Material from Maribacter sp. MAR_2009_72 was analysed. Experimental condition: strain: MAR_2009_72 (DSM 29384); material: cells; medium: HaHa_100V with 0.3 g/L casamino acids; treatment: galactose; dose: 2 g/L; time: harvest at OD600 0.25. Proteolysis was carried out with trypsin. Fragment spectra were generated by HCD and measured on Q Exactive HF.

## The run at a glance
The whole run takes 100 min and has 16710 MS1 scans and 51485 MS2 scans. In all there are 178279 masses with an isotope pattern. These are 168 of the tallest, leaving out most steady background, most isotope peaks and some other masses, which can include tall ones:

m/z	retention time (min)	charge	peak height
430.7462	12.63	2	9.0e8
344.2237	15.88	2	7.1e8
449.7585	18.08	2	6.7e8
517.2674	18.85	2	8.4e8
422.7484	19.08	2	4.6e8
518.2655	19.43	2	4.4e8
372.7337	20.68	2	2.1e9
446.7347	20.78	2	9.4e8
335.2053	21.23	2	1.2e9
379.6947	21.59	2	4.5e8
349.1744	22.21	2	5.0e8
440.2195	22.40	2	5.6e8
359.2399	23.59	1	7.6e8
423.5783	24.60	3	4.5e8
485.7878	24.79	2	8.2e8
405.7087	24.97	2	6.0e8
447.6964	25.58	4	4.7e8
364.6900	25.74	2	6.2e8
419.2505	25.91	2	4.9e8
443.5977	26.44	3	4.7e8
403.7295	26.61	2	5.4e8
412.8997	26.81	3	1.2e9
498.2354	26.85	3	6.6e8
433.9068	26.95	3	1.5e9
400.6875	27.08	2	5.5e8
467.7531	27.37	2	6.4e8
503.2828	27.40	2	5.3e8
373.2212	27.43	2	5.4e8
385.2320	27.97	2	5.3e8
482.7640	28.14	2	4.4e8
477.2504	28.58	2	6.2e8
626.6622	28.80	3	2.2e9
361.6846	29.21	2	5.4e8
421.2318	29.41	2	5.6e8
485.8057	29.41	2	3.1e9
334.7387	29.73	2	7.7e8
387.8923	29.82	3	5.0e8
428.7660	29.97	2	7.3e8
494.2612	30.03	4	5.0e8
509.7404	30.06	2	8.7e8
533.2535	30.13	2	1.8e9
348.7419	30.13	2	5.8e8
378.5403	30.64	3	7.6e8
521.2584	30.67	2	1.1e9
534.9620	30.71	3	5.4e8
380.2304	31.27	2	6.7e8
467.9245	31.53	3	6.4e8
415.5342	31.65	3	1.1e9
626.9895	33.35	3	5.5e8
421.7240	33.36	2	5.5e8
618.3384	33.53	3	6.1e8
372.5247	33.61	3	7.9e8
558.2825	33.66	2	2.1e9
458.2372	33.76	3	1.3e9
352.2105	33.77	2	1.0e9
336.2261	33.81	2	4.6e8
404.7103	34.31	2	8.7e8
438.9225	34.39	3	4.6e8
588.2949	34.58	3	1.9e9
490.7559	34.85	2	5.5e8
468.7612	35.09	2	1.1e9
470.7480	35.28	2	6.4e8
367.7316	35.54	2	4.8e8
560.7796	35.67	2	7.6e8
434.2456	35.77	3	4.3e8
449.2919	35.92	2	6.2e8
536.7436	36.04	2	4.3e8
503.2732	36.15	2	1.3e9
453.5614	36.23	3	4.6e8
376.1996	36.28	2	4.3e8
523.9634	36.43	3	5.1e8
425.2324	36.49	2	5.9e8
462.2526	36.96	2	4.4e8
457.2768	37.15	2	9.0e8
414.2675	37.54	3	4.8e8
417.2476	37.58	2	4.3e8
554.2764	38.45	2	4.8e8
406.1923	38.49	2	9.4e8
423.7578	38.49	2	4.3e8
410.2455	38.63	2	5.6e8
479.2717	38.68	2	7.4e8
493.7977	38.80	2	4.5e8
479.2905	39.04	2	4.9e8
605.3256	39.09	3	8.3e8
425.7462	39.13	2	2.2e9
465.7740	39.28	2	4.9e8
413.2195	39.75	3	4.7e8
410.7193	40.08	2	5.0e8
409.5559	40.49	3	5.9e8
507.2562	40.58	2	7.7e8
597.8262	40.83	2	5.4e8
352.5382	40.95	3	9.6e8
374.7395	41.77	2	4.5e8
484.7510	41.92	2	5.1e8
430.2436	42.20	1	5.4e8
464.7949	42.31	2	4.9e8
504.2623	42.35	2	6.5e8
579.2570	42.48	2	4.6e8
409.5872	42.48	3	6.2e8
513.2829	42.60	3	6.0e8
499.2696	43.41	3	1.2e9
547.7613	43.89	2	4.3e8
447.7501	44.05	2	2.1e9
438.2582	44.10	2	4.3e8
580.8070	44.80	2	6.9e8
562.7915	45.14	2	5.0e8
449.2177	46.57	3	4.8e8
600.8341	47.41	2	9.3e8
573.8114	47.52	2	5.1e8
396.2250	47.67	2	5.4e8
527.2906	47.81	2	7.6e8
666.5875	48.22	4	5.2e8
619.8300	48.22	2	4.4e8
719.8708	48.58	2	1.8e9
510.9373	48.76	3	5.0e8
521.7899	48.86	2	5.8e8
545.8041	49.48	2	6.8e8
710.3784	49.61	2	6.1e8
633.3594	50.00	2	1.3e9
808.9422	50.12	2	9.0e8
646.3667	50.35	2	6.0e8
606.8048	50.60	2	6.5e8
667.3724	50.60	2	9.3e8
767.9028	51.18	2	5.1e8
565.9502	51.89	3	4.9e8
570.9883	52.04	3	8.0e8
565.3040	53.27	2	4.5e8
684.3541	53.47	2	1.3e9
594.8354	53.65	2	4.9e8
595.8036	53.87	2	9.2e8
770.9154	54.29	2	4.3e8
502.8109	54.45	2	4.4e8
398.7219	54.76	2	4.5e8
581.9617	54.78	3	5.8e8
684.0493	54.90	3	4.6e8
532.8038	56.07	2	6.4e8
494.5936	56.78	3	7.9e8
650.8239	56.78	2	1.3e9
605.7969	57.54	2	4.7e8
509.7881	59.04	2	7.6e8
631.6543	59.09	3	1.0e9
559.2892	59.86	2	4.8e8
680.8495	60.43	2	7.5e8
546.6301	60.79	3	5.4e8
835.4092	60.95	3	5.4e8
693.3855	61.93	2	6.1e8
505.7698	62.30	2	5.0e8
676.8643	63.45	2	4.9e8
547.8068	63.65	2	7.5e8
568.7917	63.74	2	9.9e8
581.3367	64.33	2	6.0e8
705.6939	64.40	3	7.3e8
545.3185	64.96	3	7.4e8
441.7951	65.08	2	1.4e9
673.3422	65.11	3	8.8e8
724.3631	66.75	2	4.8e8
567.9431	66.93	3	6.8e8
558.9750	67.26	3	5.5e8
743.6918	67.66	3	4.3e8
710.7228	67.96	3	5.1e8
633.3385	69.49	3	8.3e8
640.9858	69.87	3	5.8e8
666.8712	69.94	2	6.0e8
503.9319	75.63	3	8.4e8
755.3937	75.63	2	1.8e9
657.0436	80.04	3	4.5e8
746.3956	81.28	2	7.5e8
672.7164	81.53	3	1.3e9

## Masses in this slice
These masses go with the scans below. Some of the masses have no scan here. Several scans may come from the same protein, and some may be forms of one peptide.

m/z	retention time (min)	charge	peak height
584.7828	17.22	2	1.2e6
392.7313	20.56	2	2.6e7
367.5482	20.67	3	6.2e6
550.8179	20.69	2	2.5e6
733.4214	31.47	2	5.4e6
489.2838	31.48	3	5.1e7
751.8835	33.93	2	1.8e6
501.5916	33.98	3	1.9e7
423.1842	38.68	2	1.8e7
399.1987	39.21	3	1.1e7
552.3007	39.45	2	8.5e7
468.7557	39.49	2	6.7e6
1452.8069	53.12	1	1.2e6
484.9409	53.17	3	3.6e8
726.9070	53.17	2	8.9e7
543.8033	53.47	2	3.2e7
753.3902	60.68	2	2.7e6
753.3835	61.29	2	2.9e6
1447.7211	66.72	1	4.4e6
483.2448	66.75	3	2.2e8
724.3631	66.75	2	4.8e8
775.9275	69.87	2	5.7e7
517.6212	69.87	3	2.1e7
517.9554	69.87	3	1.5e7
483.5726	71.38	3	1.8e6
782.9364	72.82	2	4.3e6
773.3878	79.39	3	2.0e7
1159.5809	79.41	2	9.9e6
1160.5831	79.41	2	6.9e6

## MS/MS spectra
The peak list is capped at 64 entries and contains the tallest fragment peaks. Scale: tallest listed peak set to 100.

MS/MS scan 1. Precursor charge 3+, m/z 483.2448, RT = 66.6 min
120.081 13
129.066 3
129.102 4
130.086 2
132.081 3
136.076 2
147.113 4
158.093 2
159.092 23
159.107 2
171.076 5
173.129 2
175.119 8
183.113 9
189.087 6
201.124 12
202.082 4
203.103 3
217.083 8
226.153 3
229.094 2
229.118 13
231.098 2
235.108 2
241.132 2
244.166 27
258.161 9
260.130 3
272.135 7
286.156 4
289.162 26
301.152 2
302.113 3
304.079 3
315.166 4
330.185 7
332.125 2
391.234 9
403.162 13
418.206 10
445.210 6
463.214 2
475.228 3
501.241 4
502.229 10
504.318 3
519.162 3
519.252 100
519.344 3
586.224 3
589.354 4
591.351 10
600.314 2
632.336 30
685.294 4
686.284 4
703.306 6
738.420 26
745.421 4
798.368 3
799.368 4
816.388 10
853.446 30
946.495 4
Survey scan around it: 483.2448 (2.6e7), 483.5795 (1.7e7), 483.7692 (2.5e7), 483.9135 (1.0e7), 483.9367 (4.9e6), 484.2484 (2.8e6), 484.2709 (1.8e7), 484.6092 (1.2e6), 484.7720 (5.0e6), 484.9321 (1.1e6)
Annotated peaks: 158.093 = y1-NH3, 159.092 = imm W, 175.119 = y1, 189.087 = a2, 202.082 = int(SN), 203.103 = int(TE-CO), 217.083 = b2, 231.098 = int(TE), 258.161 = int(WV-CO), 260.130 = y4^2+, 272.135 = y2-NH3, 286.156 = int(WV), 289.162 = y2, 301.152 = int(VSN), 302.113 = int(DW), 315.166 = int(SNL), 403.162 = b3, 418.206 = y3, 501.241 = y4-H2O, 502.229 = b4, 519.252 = y4, 632.336 = y5, 685.294 = b6-H2O, 686.284 = b6-NH3, 703.306 = b6, 745.421 = y6, 799.368 = b7-NH3, 816.388 = b7, 946.495 = y8
Best hit: TDWVSNLITENR, confident
Further peaks fit a co-eluting peptide: IDFSIFPK, charge 2, m/z 483.77; its peaks: 147.113 = y1, 229.118 = b2, 244.166 = y2, 391.234 = y3, 504.318 = y4, 591.351 = y5, 738.420 = y6, 853.446 = y7

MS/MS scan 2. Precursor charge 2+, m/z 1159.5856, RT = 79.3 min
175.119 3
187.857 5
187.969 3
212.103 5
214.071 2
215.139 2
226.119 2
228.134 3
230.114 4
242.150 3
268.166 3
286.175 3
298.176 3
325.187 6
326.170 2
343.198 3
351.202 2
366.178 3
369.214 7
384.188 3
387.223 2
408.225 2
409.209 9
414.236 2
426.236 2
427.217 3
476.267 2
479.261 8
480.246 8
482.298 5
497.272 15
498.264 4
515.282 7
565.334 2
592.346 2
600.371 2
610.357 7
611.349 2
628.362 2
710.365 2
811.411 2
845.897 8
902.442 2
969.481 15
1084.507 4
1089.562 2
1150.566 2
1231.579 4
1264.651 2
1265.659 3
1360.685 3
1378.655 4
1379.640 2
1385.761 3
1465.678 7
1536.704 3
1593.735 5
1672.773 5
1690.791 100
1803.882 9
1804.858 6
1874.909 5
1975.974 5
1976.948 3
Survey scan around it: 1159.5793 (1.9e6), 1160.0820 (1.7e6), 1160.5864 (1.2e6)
Annotated peaks: 175.119 = y1, 212.103 = b2-H2O, 215.139 = int(TI), 226.119 = int(PGA), 230.114 = b2, 268.166 = int(LPG), 286.175 = int(ITA), 325.187 = b3-H2O, 326.170 = b3-NH3, 343.198 = b3, 387.223 = int(TITA), 426.236 = b4-H2O, 427.217 = b4-NH3, 476.267 = y4, 497.272 = b5-H2O, 515.282 = b5, 600.371 = a6, 610.357 = b6-H2O, 628.362 = b6, 710.365 = y6, 811.411 = y7, 845.897 = y16^2+, 902.442 = y17^2+, 969.481 = y9, 1084.507 = y10, 1150.566 = precursor-H2O^2+, 1231.579 = y11, 1378.655 = y12, 1465.678 = y13, 1536.704 = y14, 1593.735 = y15, 1672.773 = y16-H2O, 1690.791 = y16, 1803.882 = y17, 1874.909 = y18, 1975.974 = y19
Best hit: QTITALPGASFFDSATSFGMIR, fairly confident

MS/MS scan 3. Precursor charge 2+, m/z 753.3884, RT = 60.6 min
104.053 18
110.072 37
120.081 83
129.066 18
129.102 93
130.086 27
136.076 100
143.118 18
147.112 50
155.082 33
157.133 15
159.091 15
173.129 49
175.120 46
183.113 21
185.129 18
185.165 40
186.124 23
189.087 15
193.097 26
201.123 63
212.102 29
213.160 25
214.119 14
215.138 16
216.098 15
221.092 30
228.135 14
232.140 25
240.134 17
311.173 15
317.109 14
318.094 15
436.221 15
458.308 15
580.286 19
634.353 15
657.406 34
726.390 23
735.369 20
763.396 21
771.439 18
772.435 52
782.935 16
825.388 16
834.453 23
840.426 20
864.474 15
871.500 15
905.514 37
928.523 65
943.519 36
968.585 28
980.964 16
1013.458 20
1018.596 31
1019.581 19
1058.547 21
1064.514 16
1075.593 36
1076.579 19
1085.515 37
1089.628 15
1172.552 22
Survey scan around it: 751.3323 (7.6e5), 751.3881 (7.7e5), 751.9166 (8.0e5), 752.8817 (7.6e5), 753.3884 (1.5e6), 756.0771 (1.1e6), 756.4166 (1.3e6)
Annotated peaks: 120.081 = imm F, 173.129 = a2, 175.120 = y1, 183.113 = b2-H2O, 201.123 = b2, 232.140 = y2, 317.109 = int(SND), 458.308 = y4, 657.406 = y6, 772.435 = y7, 871.500 = y8, 928.523 = y9, 1075.593 = y10
Best hit: ISNDFGVDAQIIGR as its M+1 isotope, leaning; alternatively ISN(deam)DFGVDAQIIGR, doubtful

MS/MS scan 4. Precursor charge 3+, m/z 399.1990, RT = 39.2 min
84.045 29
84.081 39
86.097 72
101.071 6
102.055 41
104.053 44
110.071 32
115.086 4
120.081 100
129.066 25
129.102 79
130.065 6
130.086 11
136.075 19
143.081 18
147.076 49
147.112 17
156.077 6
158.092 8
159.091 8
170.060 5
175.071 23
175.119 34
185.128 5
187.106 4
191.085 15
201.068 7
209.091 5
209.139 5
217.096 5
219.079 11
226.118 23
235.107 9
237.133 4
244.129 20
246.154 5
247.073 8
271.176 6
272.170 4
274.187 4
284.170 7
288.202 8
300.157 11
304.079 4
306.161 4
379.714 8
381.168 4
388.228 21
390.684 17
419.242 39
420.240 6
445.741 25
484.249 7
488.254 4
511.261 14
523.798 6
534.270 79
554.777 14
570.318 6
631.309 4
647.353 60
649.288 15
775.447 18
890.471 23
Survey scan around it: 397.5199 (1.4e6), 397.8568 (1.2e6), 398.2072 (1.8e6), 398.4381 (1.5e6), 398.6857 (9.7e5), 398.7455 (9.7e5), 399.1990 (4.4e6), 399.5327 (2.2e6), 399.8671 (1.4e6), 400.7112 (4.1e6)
Annotated peaks: 84.081 = imm K-NH3, 86.097 = imm L/I, 104.053 = imm M, 147.076 = a2, 158.092 = y1-NH3, 175.071 = b2, 175.119 = y1, 191.085 = int(SM-CO), 201.068 = int(SM-H2O), 219.079 = int(SM), 244.129 = int(DK), 247.073 = int(MD), 271.176 = y2-NH3, 288.202 = y2, 379.714 = y6-NH3^2+, 388.228 = y6^2+, 419.242 = y3, 445.741 = y7^2+, 488.254 = int(MDKI), 511.261 = y8^2+, 534.270 = y4, 554.777 = y9^2+, 647.353 = y5, 775.447 = y6, 890.471 = y7
Best hit: SSMDKIDMLR, confident

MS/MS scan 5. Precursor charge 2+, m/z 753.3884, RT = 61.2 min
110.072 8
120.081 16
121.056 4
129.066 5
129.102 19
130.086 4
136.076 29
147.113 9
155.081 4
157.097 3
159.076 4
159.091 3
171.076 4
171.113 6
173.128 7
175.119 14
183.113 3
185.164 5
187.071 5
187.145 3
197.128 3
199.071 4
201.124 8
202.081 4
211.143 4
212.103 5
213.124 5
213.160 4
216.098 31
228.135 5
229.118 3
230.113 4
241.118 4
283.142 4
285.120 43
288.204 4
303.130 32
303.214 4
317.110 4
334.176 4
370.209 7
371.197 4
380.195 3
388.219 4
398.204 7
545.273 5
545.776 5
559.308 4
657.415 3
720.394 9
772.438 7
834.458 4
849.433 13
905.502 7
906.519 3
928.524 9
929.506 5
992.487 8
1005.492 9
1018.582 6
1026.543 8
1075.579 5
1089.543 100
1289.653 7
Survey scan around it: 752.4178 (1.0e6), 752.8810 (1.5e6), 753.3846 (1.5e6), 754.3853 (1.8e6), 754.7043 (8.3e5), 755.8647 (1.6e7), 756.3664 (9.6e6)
Annotated peaks: 120.081 = imm F, 173.128 = a2, 175.119 = y1, 183.113 = b2-H2O, 201.124 = b2, 657.415 = y6, 772.438 = y7, 928.524 = y9, 1075.579 = y10
Best hit: ISNDFGVDAQIIGR as its M+1 isotope, tentative; alternatively ISN(deam)DFGVDAQIIGR, doubtful

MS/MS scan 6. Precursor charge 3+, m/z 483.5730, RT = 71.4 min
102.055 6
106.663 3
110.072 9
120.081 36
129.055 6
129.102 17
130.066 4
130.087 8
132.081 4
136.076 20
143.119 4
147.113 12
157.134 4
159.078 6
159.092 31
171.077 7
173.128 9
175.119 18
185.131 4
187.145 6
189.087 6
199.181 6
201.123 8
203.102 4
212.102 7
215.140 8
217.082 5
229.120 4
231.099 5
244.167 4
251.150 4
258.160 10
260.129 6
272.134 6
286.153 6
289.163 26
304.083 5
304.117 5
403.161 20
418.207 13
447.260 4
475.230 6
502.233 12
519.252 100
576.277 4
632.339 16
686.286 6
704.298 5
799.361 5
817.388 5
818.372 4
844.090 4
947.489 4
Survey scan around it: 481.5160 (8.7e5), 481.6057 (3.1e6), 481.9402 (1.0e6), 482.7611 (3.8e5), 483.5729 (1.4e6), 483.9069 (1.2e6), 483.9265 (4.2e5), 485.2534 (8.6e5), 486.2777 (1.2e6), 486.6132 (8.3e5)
Relative to scan 1, this peptide measures about 0.98 Da heavier. Recurring here: scan 1's b3, b4, y1, y2, y3, y4, y4^2+ and y5. Shifted by that mass: that scan's b6 to 704.298, b7 to 817.388, y8 to 947.489.
Annotated peaks: 102.055 = imm E, 159.092 = imm W, 175.119 = y1, 187.145 = int(IT-CO), 189.087 = a2, 201.123 = int(N(deam)L-CO), 203.102 = int(TE-CO), 215.140 = int(IT), 217.082 = b2, 229.120 = int(N(deam)L), 231.099 = int(TE), 258.160 = int(WV-CO), 260.129 = y4^2+, 272.134 = y2-NH3, 286.153 = int(WV), 289.163 = y2, 403.161 = b3, 418.207 = y3, 502.233 = b4, 519.252 = y4, 632.339 = y5, 686.286 = b6-H2O, 704.298 = b6, 799.361 = b7-H2O, 817.388 = b7, 947.489 = y8
Best hit: TDWVSN(deam)LITENR, confident

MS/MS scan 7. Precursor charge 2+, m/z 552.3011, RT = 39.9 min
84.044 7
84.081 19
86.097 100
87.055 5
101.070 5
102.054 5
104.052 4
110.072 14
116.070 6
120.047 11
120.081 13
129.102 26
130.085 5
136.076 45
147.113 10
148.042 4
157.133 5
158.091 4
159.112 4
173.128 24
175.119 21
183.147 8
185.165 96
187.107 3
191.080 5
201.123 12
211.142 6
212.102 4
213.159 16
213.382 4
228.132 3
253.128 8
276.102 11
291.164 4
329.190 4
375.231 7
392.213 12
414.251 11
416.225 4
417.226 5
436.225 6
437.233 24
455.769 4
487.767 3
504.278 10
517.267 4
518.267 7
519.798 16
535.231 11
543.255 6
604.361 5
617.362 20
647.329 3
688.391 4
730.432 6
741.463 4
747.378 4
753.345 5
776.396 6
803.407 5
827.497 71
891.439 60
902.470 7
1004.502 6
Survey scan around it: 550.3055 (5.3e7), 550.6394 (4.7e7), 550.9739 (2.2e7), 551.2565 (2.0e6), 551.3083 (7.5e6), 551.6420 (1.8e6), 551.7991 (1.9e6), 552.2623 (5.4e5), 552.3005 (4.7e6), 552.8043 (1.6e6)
Annotated peaks: 84.044 = imm E-H2O, 86.097 = imm L/I, 101.070 = a2, 102.054 = imm E, 104.052 = imm M, 158.091 = y1-NH3, 175.119 = y1, 212.102 = b3-CH4SO, 276.102 = b3, 375.231 = y3, 414.251 = y7^2+, 455.769 = y8-CH4SO^2+, 487.767 = y8^2+, 504.278 = y4, 519.798 = precursor-CH4SO^2+, 617.362 = y5, 730.432 = y6, 827.497 = y7
Best hit: AGM(ox)PIIESLR as its M+1 isotope, confident

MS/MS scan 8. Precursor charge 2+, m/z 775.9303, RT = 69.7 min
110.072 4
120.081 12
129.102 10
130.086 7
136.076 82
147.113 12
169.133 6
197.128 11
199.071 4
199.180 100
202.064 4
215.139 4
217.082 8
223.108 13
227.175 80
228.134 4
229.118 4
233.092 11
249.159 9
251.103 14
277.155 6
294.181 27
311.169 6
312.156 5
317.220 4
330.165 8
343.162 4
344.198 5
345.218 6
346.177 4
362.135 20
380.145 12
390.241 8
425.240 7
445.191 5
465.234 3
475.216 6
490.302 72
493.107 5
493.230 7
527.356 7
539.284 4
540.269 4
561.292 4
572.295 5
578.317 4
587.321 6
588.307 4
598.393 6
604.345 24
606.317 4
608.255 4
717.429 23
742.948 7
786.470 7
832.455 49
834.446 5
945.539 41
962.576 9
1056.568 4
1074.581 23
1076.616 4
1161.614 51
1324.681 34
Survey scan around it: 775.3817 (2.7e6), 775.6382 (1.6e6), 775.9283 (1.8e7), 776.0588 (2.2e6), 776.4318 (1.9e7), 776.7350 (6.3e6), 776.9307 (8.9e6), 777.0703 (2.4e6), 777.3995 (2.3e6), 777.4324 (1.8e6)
Annotated peaks: 120.081 = imm F, 129.102 = y1-H2O, 130.086 = y1-NH3, 136.076 = imm Y, 147.113 = y1, 169.133 = int(PV-CO), 197.128 = int(PV), 199.071 = int(SE-H2O), 199.180 = a2, 217.082 = int(SE), 223.108 = int(YS-CO), 227.175 = b2, 228.134 = int(LN), 229.118 = int(ID), 233.092 = int(YS-H2O), 251.103 = int(YS), 277.155 = y2-NH3, 294.181 = y2, 311.169 = int(NPV), 312.156 = int(SEI-H2O), 330.165 = int(SEI), 343.162 = int(DLN), 344.198 = int(PVF), 362.135 = int(YSE-H2O), 380.145 = int(YSE), 390.241 = b3, 445.191 = int(SEID), 490.302 = y4, 493.230 = int(LYSE), 578.317 = a5, 587.321 = y5-NH3, 588.307 = b5-H2O, 604.345 = y5, 606.317 = b5, 717.429 = y6, 832.455 = y7, 945.539 = y8, 1056.568 = y9-H2O, 1074.581 = y9, 1161.614 = y10, 1324.681 = y11
Best hit: LLYSEIDLNPVFK, confident

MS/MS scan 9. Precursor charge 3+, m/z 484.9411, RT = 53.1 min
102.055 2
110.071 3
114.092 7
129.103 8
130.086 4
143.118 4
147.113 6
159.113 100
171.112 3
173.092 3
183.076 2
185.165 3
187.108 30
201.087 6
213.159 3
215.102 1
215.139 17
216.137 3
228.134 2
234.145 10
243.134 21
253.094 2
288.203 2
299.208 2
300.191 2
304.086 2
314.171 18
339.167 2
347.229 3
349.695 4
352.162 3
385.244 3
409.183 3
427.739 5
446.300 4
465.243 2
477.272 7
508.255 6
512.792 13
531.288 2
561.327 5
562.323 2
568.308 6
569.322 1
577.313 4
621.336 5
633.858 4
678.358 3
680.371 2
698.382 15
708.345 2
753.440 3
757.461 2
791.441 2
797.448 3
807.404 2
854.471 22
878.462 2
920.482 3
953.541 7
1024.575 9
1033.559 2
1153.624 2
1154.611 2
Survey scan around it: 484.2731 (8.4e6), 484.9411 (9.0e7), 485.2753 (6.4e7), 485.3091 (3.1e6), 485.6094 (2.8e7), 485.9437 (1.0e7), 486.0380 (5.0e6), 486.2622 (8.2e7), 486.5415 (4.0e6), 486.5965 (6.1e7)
Annotated peaks: 102.055 = imm E, 110.071 = imm H, 129.103 = y1-H2O, 130.086 = y1-NH3, 143.118 = int(AV-CO), 147.113 = y1, 159.113 = a2, 171.112 = int(AV), 173.092 = int(EA-CO), 183.076 = int(EA-H2O), 185.165 = int(VL-CO), 187.108 = b2, 201.087 = int(EA), 213.159 = int(VL), 215.102 = int(DV), 215.139 = y4-NH3^2+, 216.137 = y2-H2O, 228.134 = int(AVG), 234.145 = y2, 243.134 = int(LE), 253.094 = int(HD), 300.191 = b3, 314.171 = int(LEA), 347.229 = y3, 349.695 = y6^2+, 352.162 = int(VHD), 409.183 = int(GVHD), 427.739 = y8^2+, 446.300 = y4, 465.243 = int(HDVL), 477.272 = y9^2+, 512.792 = y10^2+, 561.327 = y5, 568.308 = y11-H2O^2+, 577.313 = y11^2+, 633.858 = y12^2+, 680.371 = y6-H2O, 698.382 = y6, 797.448 = y7, 854.471 = y8, 953.541 = y9, 1024.575 = y10, 1153.624 = y11
Best hit: SVLEAVGVHDVLSK, confident

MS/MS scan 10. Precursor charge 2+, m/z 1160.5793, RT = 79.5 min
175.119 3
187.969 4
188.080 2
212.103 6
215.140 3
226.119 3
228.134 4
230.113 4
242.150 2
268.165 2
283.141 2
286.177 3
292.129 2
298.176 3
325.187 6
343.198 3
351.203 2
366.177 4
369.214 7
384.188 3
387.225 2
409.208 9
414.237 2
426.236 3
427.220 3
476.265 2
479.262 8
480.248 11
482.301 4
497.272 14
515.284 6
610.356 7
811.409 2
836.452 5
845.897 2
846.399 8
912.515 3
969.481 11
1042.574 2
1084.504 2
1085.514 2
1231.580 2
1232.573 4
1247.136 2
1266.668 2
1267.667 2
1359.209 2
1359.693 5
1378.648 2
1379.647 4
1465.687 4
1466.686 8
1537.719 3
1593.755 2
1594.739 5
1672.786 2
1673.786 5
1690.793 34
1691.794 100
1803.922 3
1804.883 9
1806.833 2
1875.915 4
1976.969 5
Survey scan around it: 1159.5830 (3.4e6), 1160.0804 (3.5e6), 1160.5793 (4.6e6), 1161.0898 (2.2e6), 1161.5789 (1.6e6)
Annotated peaks: 175.119 = y1, 212.103 = b2-H2O, 226.119 = int(PGA), 230.113 = b2, 268.165 = int(LPG), 286.177 = int(ITA), 292.129 = int(SFG), 325.187 = b3-H2O, 343.198 = b3, 387.225 = int(TITA), 426.236 = b4-H2O, 427.220 = b4-NH3, 476.265 = y4, 497.272 = b5-H2O, 515.284 = b5, 610.356 = b6-H2O, 811.409 = y7, 836.452 = b9-NH3, 845.897 = y16^2+, 846.399 = y16^2+ iso1, 969.481 = y9, 1084.504 = y10, 1085.514 = y10 iso1, 1231.580 = y11, 1232.573 = y11 iso1, 1378.648 = y12, 1379.647 = y12 iso1, 1465.687 = y13, 1466.686 = y13 iso1, 1593.755 = y15, 1672.786 = y16-H2O, 1673.786 = y16-H2O iso1, 1690.793 = y16, 1691.794 = y16 iso1
Best hit: QTITALPGASFFDSATSFGMIR as its M+2 isotope, confident

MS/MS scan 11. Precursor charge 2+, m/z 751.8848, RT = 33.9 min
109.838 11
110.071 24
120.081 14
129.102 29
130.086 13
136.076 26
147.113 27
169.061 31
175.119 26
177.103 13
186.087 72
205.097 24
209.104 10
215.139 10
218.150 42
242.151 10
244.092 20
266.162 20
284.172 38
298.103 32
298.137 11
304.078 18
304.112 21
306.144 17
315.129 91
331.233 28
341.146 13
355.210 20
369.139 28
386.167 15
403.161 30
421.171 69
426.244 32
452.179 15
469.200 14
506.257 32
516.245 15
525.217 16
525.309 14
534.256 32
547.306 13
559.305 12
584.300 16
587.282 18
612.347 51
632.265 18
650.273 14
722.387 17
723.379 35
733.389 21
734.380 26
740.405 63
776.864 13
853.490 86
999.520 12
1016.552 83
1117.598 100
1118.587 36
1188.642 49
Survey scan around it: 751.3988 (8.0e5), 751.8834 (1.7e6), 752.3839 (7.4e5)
Annotated peaks: 110.071 = imm H, 129.102 = y1-H2O, 130.086 = y1-NH3, 136.076 = imm Y, 147.113 = y1, 169.061 = b2-NH3, 186.087 = b2, 209.104 = int(AH), 242.151 = int(LQ), 244.092 = int(NE), 266.162 = y2-H2O, 284.172 = y2, 298.103 = b3-NH3, 315.129 = b3, 355.210 = y3, 369.139 = b4-NH3, 386.167 = b4, 426.244 = y4, 469.200 = b5-H2O, 506.257 = int(TYLQ), 525.309 = y5, 559.305 = y10^2+, 612.347 = y6, 632.265 = b6-H2O, 650.273 = b6, 722.387 = y7-H2O, 723.379 = y7-NH3, 740.405 = y7, 853.490 = y8, 999.520 = y9-NH3, 1016.552 = y9, 1117.598 = y10, 1188.642 = y11
Best hit: ANEATYLQSVAAHK, confident

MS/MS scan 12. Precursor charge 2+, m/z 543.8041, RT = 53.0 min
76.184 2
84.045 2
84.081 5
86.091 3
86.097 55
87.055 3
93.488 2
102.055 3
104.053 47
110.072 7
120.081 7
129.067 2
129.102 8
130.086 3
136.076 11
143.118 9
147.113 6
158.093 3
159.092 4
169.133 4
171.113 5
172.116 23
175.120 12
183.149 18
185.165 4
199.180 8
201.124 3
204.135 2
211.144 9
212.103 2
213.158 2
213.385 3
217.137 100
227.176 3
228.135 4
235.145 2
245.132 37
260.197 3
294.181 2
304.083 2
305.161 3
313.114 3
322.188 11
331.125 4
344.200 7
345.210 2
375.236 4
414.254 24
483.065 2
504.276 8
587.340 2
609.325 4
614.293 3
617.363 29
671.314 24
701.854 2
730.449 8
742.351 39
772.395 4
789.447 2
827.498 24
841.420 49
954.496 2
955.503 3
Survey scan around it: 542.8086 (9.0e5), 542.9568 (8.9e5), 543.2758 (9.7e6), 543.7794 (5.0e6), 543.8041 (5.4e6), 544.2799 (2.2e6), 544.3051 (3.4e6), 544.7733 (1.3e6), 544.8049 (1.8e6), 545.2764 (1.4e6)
Annotated peaks: 84.045 = imm E-H2O, 86.097 = imm L/I, 102.055 = imm E, 104.053 = imm M, 129.067 = b2, 158.093 = y1-NH3, 175.120 = y1, 375.236 = y3, 414.254 = y7^2+, 504.276 = y4, 617.363 = y5, 730.449 = y6, 827.498 = y7
Best hit: AGMPIIESLR, fairly confident
Further peaks fit a co-eluting peptide: MIVAGYEFR, charge 2, m/z 543.28; its peaks: 245.132 = b2, 322.188 = y2, 344.200 = b3, 614.293 = y4, 671.314 = y5, 742.351 = y6, 841.420 = y7

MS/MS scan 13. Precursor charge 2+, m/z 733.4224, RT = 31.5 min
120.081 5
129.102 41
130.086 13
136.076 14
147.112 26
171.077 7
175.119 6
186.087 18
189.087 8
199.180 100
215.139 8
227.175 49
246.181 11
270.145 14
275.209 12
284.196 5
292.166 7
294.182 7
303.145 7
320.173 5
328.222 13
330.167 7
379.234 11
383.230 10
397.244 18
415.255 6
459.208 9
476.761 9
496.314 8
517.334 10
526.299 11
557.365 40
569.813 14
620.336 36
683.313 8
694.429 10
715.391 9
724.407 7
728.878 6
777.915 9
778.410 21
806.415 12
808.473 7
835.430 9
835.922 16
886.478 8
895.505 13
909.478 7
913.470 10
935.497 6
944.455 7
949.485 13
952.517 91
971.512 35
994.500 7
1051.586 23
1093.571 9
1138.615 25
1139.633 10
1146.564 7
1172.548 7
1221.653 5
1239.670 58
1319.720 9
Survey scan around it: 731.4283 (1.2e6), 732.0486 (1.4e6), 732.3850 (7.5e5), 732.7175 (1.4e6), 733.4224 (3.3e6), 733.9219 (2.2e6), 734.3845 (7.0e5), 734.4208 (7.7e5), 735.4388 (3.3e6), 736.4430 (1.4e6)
Annotated peaks: 129.102 = y1-H2O, 130.086 = y1-NH3, 147.112 = y1, 171.077 = int(TS-H2O), 189.087 = int(TS), 199.180 = a2, 215.139 = int(IT), 227.175 = b2, 246.181 = y2, 328.222 = b3, 397.244 = b4-H2O, 415.255 = b4, 476.761 = y9^2+, 496.314 = b5-H2O, 526.299 = y10^2+, 557.365 = y5, 569.813 = y11^2+, 620.336 = y12^2+, 694.429 = y6, 724.407 = precursor-H2O^2+, 808.473 = y7, 895.505 = y8, 909.478 = b9, 935.497 = y9-NH3, 952.517 = y9, 1051.586 = y10, 1138.615 = y11, 1221.653 = y12-H2O, 1239.670 = y12, 1319.720 = b13
Best hit: LITSVGSNHPTLVK, confident

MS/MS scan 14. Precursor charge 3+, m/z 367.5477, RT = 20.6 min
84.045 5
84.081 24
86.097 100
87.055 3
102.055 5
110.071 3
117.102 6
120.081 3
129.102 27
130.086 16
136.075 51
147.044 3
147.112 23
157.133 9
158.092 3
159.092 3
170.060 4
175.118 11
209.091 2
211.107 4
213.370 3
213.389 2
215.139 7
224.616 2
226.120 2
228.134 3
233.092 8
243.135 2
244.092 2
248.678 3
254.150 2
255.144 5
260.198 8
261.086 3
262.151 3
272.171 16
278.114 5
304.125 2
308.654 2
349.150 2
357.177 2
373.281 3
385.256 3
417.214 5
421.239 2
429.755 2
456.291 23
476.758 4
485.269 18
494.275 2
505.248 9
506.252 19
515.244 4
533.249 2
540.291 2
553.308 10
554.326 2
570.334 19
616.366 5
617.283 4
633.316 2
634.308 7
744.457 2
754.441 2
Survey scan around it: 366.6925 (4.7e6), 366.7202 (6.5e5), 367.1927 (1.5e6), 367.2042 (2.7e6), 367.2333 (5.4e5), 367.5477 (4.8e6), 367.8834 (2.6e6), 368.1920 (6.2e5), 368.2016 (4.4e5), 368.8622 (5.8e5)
Annotated peaks: 84.045 = imm E-H2O, 84.081 = imm K-NH3, 86.097 = imm L/I, 87.055 = imm N, 102.055 = imm E, 129.102 = y1-H2O, 130.086 = y1-NH3, 147.112 = y1, 215.139 = a2, 243.135 = b2, 260.198 = y2, 357.177 = b3, 373.281 = y3, 421.239 = y7-NH3^2+, 429.755 = y7^2+, 485.269 = b4, 494.275 = y8^2+, 616.366 = y5, 744.457 = y6
Best hit: IENKNELLK, confident

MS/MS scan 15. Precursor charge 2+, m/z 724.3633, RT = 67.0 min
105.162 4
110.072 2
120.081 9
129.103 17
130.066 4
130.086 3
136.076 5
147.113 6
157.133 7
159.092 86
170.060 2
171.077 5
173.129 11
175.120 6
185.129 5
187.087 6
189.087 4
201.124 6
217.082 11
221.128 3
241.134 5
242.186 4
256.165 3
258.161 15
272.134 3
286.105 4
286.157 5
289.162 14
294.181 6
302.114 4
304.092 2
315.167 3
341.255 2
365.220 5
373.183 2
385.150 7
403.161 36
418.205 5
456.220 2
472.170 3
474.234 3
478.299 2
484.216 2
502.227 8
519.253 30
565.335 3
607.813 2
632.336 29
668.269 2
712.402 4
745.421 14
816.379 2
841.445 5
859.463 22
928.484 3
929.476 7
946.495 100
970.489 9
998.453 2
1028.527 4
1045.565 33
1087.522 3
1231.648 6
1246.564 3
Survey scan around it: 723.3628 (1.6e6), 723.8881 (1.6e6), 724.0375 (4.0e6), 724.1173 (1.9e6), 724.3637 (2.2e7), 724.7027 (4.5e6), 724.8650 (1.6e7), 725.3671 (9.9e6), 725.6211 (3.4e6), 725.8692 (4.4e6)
Same neutral mass as scan 1, at another charge and at about the same time. Recurring here: scan 1's b4, y1, y2, y3, y4, y5, y6 and y8.
Annotated peaks: 159.092 = imm W, 175.120 = y1, 189.087 = a2, 217.082 = b2, 258.161 = int(WV-CO), 272.134 = y2-NH3, 286.157 = int(WV), 289.162 = y2, 302.114 = int(DW), 315.167 = int(SNL), 385.150 = b3-H2O, 403.161 = b3, 418.205 = y3, 474.234 = a4, 484.216 = b4-H2O, 502.227 = b4, 519.253 = y4, 607.813 = y10-NH3^2+, 632.336 = y5, 745.421 = y6, 841.445 = y7-H2O, 859.463 = y7, 928.484 = y8-H2O, 929.476 = b8, 946.495 = y8, 1045.565 = y9, 1231.648 = y10
Best hit: TDWVSNLITENR, confident

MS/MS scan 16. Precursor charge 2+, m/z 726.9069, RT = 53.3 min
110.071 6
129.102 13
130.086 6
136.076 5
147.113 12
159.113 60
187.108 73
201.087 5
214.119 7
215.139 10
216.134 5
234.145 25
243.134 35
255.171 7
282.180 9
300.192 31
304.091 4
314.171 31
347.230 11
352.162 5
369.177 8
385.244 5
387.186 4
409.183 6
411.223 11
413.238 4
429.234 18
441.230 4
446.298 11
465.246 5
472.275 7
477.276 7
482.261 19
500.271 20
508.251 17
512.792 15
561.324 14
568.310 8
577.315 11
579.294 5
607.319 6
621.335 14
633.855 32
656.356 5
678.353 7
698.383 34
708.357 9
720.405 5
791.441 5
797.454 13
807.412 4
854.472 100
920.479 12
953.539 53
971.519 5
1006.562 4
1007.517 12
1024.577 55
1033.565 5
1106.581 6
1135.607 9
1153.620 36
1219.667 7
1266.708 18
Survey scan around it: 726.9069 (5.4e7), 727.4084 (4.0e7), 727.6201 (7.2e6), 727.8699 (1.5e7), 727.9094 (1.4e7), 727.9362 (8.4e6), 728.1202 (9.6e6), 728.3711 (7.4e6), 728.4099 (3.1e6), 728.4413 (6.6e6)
Same neutral mass as scan 9, in a different charge state and at about the same time. Recurring here: that scan's y8, y9, y9^2+, y10, y10^2+, y11, y11^2+ and y12^2+.
Annotated peaks: 110.071 = imm H, 129.102 = y1-H2O, 130.086 = y1-NH3, 147.113 = y1, 159.113 = a2, 187.108 = b2, 201.087 = int(EA), 215.139 = int(LE-CO), 216.134 = y2-H2O, 234.145 = y2, 243.134 = int(LE), 282.180 = b3-H2O, 300.192 = b3, 314.171 = int(LEA), 347.230 = y3, 352.162 = int(VHD), 409.183 = int(GVHD), 411.223 = b4-H2O, 413.238 = int(VLEA), 429.234 = b4, 446.298 = y4, 465.246 = int(HDVL), 472.275 = a5, 477.276 = y9^2+, 482.261 = b5-H2O, 500.271 = b5, 512.792 = y10^2+, 561.324 = y5, 568.310 = y11-H2O^2+, 577.315 = y11^2+, 633.855 = y12^2+, 656.356 = b7, 698.383 = y6, 797.454 = y7, 854.472 = y8, 953.539 = y9, 1006.562 = y10-H2O, 1007.517 = b10, 1024.577 = y10, 1106.581 = b11, 1135.607 = y11-H2O, 1153.620 = y11, 1219.667 = b12, 1266.708 = y12
Best hit: SVLEAVGVHDVLSK, confident

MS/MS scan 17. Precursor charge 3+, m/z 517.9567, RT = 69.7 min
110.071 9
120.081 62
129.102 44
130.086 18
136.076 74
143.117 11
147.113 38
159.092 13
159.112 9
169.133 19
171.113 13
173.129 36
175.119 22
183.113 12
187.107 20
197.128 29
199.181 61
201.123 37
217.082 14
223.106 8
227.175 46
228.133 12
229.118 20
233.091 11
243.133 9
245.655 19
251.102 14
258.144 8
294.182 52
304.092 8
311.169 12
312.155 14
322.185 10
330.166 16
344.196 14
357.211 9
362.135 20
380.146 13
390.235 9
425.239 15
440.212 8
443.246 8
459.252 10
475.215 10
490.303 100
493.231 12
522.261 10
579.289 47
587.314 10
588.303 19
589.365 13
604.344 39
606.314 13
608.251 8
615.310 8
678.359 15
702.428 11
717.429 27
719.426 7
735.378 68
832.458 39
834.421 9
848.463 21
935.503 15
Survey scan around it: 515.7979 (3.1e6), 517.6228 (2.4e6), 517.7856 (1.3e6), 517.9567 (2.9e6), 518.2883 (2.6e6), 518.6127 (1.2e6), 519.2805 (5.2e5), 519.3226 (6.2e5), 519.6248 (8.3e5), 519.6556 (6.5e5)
Annotated peaks: 120.081 = imm F, 129.102 = y1-H2O, 130.086 = y1-NH3, 136.076 = imm Y, 147.113 = y1, 197.128 = y3^2+, 199.181 = a2, 201.123 = int(ID-CO), 217.082 = int(SE), 223.106 = int(YS-CO), 227.175 = b2, 228.133 = int(LN), 229.118 = int(ID), 233.091 = int(YS-H2O), 243.133 = int(EI), 245.655 = y4^2+, 251.102 = int(YS), 294.182 = y2, 311.169 = int(NPV), 312.155 = int(SEI-H2O), 330.166 = int(SEI), 344.196 = int(PVF), 362.135 = int(YSE-H2O), 380.146 = int(YSE), 390.235 = b3, 440.212 = int(DLNP), 490.303 = y4, 493.231 = int(LYSE), 587.314 = y5-NH3, 588.303 = b5-H2O, 604.344 = y5, 606.314 = b5, 717.429 = y6, 832.458 = y7, 834.421 = b7
Best hit: LLYSEIDLNPVFK as its M+1 isotope, confident

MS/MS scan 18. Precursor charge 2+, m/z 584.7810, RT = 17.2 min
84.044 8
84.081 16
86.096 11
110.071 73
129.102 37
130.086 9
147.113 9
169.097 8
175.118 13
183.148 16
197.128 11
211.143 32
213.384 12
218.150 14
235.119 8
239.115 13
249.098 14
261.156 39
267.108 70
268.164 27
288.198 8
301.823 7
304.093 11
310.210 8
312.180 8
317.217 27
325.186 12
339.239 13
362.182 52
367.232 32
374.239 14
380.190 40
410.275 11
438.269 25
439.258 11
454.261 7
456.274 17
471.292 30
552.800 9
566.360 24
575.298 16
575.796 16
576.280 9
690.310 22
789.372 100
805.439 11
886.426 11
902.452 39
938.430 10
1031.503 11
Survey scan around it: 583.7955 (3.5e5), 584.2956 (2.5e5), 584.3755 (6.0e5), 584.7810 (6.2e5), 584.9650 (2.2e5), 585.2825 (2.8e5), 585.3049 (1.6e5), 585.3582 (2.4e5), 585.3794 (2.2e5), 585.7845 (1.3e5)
Annotated peaks: 84.044 = imm E-H2O, 86.096 = imm L/I, 110.071 = imm H, 175.118 = y1, 183.148 = int(IP-CO), 211.143 = int(IP), 239.115 = a2, 249.098 = b2-H2O, 267.108 = b2, 362.182 = b3-H2O, 380.190 = b3, 789.372 = y7, 902.452 = y8, 1031.503 = y9
Best hit: HEIPEETTGR, leaning

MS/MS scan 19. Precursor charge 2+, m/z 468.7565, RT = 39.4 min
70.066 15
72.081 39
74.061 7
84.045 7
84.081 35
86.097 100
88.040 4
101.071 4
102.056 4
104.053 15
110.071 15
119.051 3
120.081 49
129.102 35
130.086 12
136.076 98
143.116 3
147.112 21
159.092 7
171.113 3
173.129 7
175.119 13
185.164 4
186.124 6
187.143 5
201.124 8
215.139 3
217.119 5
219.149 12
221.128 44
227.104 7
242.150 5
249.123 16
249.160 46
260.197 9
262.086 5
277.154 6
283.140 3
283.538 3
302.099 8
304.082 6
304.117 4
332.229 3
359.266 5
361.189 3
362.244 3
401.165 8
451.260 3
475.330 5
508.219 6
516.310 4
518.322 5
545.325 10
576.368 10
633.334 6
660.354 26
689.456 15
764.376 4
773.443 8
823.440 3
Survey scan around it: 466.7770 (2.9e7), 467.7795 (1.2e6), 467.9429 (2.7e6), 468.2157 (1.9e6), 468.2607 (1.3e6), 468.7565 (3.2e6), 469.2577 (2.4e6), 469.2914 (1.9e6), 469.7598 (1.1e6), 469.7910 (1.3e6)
Annotated peaks: 72.081 = imm V, 84.045 = imm E-H2O, 84.081 = imm K-NH3, 86.097 = imm L/I, 88.040 = imm D, 102.056 = imm E, 129.102 = y1-H2O, 130.086 = y1-NH3, 136.076 = imm Y, 147.112 = y1, 249.160 = a2, 260.197 = y2, 277.154 = b2, 302.099 = int(DGE), 359.266 = y3, 401.165 = int(DGEV), 545.325 = y5, 660.354 = y6, 773.443 = y7
Best hit: YLDGEVLK, confident
Further peaks fit a co-eluting peptide: FVNM(ox)MMWDGKK, charge 3, m/z 468.21; its peaks: 332.229 = y3, 361.189 = b3, 508.219 = b4, 633.334 = y5, 764.376 = y6

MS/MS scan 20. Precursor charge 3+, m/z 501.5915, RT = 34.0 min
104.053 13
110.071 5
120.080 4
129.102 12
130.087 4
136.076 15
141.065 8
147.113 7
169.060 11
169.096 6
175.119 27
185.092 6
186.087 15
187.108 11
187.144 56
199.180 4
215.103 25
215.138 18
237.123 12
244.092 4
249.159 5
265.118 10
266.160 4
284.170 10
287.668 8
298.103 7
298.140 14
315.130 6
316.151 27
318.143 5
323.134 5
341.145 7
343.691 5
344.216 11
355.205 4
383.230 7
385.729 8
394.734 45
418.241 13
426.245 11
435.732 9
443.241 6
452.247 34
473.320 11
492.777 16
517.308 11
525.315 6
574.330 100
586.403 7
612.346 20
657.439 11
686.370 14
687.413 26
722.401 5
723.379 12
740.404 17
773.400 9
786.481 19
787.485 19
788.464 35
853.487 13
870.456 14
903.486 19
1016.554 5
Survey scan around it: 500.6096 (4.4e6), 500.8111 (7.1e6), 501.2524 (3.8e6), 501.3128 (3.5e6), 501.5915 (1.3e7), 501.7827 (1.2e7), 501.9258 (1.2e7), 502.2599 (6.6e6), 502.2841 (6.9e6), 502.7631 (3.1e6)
The same neutral mass as scan 11, in a different charge state and at about the same time. The peaks in common include that scan's y2, y3, y4, y5, y6, y7, y8 and y9.
Annotated peaks: 110.071 = imm H, 129.102 = y1-H2O, 130.087 = y1-NH3, 136.076 = imm Y, 147.113 = y1, 169.060 = b2-NH3, 186.087 = b2, 266.160 = y2-H2O, 284.170 = y2, 298.103 = b3-NH3, 315.130 = b3, 355.205 = y3, 418.241 = y8-H2O^2+, 426.245 = y4, 525.315 = y5, 612.346 = y6, 723.379 = y7-NH3, 740.404 = y7, 853.487 = y8, 1016.554 = y9
Best hit: ANEATYLQSVAAHK, confident

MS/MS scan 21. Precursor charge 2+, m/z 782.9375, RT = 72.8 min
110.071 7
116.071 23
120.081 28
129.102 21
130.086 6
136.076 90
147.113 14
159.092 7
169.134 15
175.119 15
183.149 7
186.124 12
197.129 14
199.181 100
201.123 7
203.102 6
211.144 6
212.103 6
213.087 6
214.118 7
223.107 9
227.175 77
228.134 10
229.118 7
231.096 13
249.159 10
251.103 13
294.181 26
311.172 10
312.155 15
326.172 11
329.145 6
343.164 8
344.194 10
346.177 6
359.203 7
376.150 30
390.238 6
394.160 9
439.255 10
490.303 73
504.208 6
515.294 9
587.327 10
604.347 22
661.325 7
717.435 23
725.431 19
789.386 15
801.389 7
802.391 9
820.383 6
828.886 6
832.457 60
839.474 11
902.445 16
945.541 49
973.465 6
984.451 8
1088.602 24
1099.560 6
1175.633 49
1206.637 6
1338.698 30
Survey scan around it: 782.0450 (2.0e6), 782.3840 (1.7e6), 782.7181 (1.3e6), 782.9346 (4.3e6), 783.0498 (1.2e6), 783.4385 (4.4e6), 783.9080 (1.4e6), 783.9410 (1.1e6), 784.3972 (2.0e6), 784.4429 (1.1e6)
Against scan 8, the neutral mass is about 14.01 Da heavier. Recurring here: that scan's b3, y1, y2, y4, y5, y6, y7 and y8. Moved by the same mass: that scan's y9 to 1088.602, y10 to 1175.633, y11 to 1338.698.
Annotated peaks: 120.081 = imm F, 129.102 = y1-H2O, 130.086 = y1-NH3, 136.076 = imm Y, 147.113 = y1, 169.134 = int(PV-CO), 197.129 = int(PV), 199.181 = a2, 201.123 = int(ID-CO), 203.102 = int(SE(me)-CO), 212.103 = int(NP), 213.087 = int(SE(me)-H2O), 223.107 = int(YS-CO), 227.175 = b2, 228.134 = int(LN), 229.118 = int(ID), 231.096 = int(SE(me)), 251.103 = int(YS), 294.181 = y2, 311.172 = int(NPV), 343.164 = int(DLN), 376.150 = int(YSE(me)-H2O), 390.238 = b3, 394.160 = int(YSE(me)), 490.303 = y4, 604.347 = y5, 717.435 = y6, 832.457 = y7, 945.541 = y8, 1088.602 = y9, 1175.633 = y10, 1338.698 = y11
Best hit: LLYSE(me)IDLNPVFK, fairly confident

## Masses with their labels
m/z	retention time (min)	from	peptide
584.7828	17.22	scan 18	HEIPEETTGR (uncertain)
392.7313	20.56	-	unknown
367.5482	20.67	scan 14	IENKNELLK
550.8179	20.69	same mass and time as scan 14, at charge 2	IENKNELLK
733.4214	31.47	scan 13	LITSVGSNHPTLVK
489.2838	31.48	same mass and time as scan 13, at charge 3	LITSVGSNHPTLVK
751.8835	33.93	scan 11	ANEATYLQSVAAHK
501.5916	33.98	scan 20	ANEATYLQSVAAHK
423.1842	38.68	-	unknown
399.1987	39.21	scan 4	SSMDKIDMLR
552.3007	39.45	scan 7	AGM(ox)PIIESLR as its M+1 isotope
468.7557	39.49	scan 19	YLDGEVLK
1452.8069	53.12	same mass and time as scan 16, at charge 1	SVLEAVGVHDVLSK
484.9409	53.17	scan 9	SVLEAVGVHDVLSK
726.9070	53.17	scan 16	SVLEAVGVHDVLSK
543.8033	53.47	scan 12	AGMPIIESLR
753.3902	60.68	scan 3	ISNDFGVDAQIIGR as its M+1 isotope (uncertain)
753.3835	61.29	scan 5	ISNDFGVDAQIIGR as its M+1 isotope (only a guess)
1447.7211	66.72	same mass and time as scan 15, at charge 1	TDWVSNLITENR
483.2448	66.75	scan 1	TDWVSNLITENR
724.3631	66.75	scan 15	TDWVSNLITENR
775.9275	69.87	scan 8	LLYSEIDLNPVFK
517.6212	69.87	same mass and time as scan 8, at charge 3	LLYSEIDLNPVFK
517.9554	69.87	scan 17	LLYSEIDLNPVFK as its M+1 isotope
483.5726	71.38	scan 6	TDWVSN(deam)LITENR
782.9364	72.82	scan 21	LLYSE(me)IDLNPVFK
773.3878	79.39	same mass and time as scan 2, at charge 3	QTITALPGASFFDSATSFGMIR
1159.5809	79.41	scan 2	QTITALPGASFFDSATSFGMIR
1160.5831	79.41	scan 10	QTITALPGASFFDSATSFGMIR as its M+2 isotope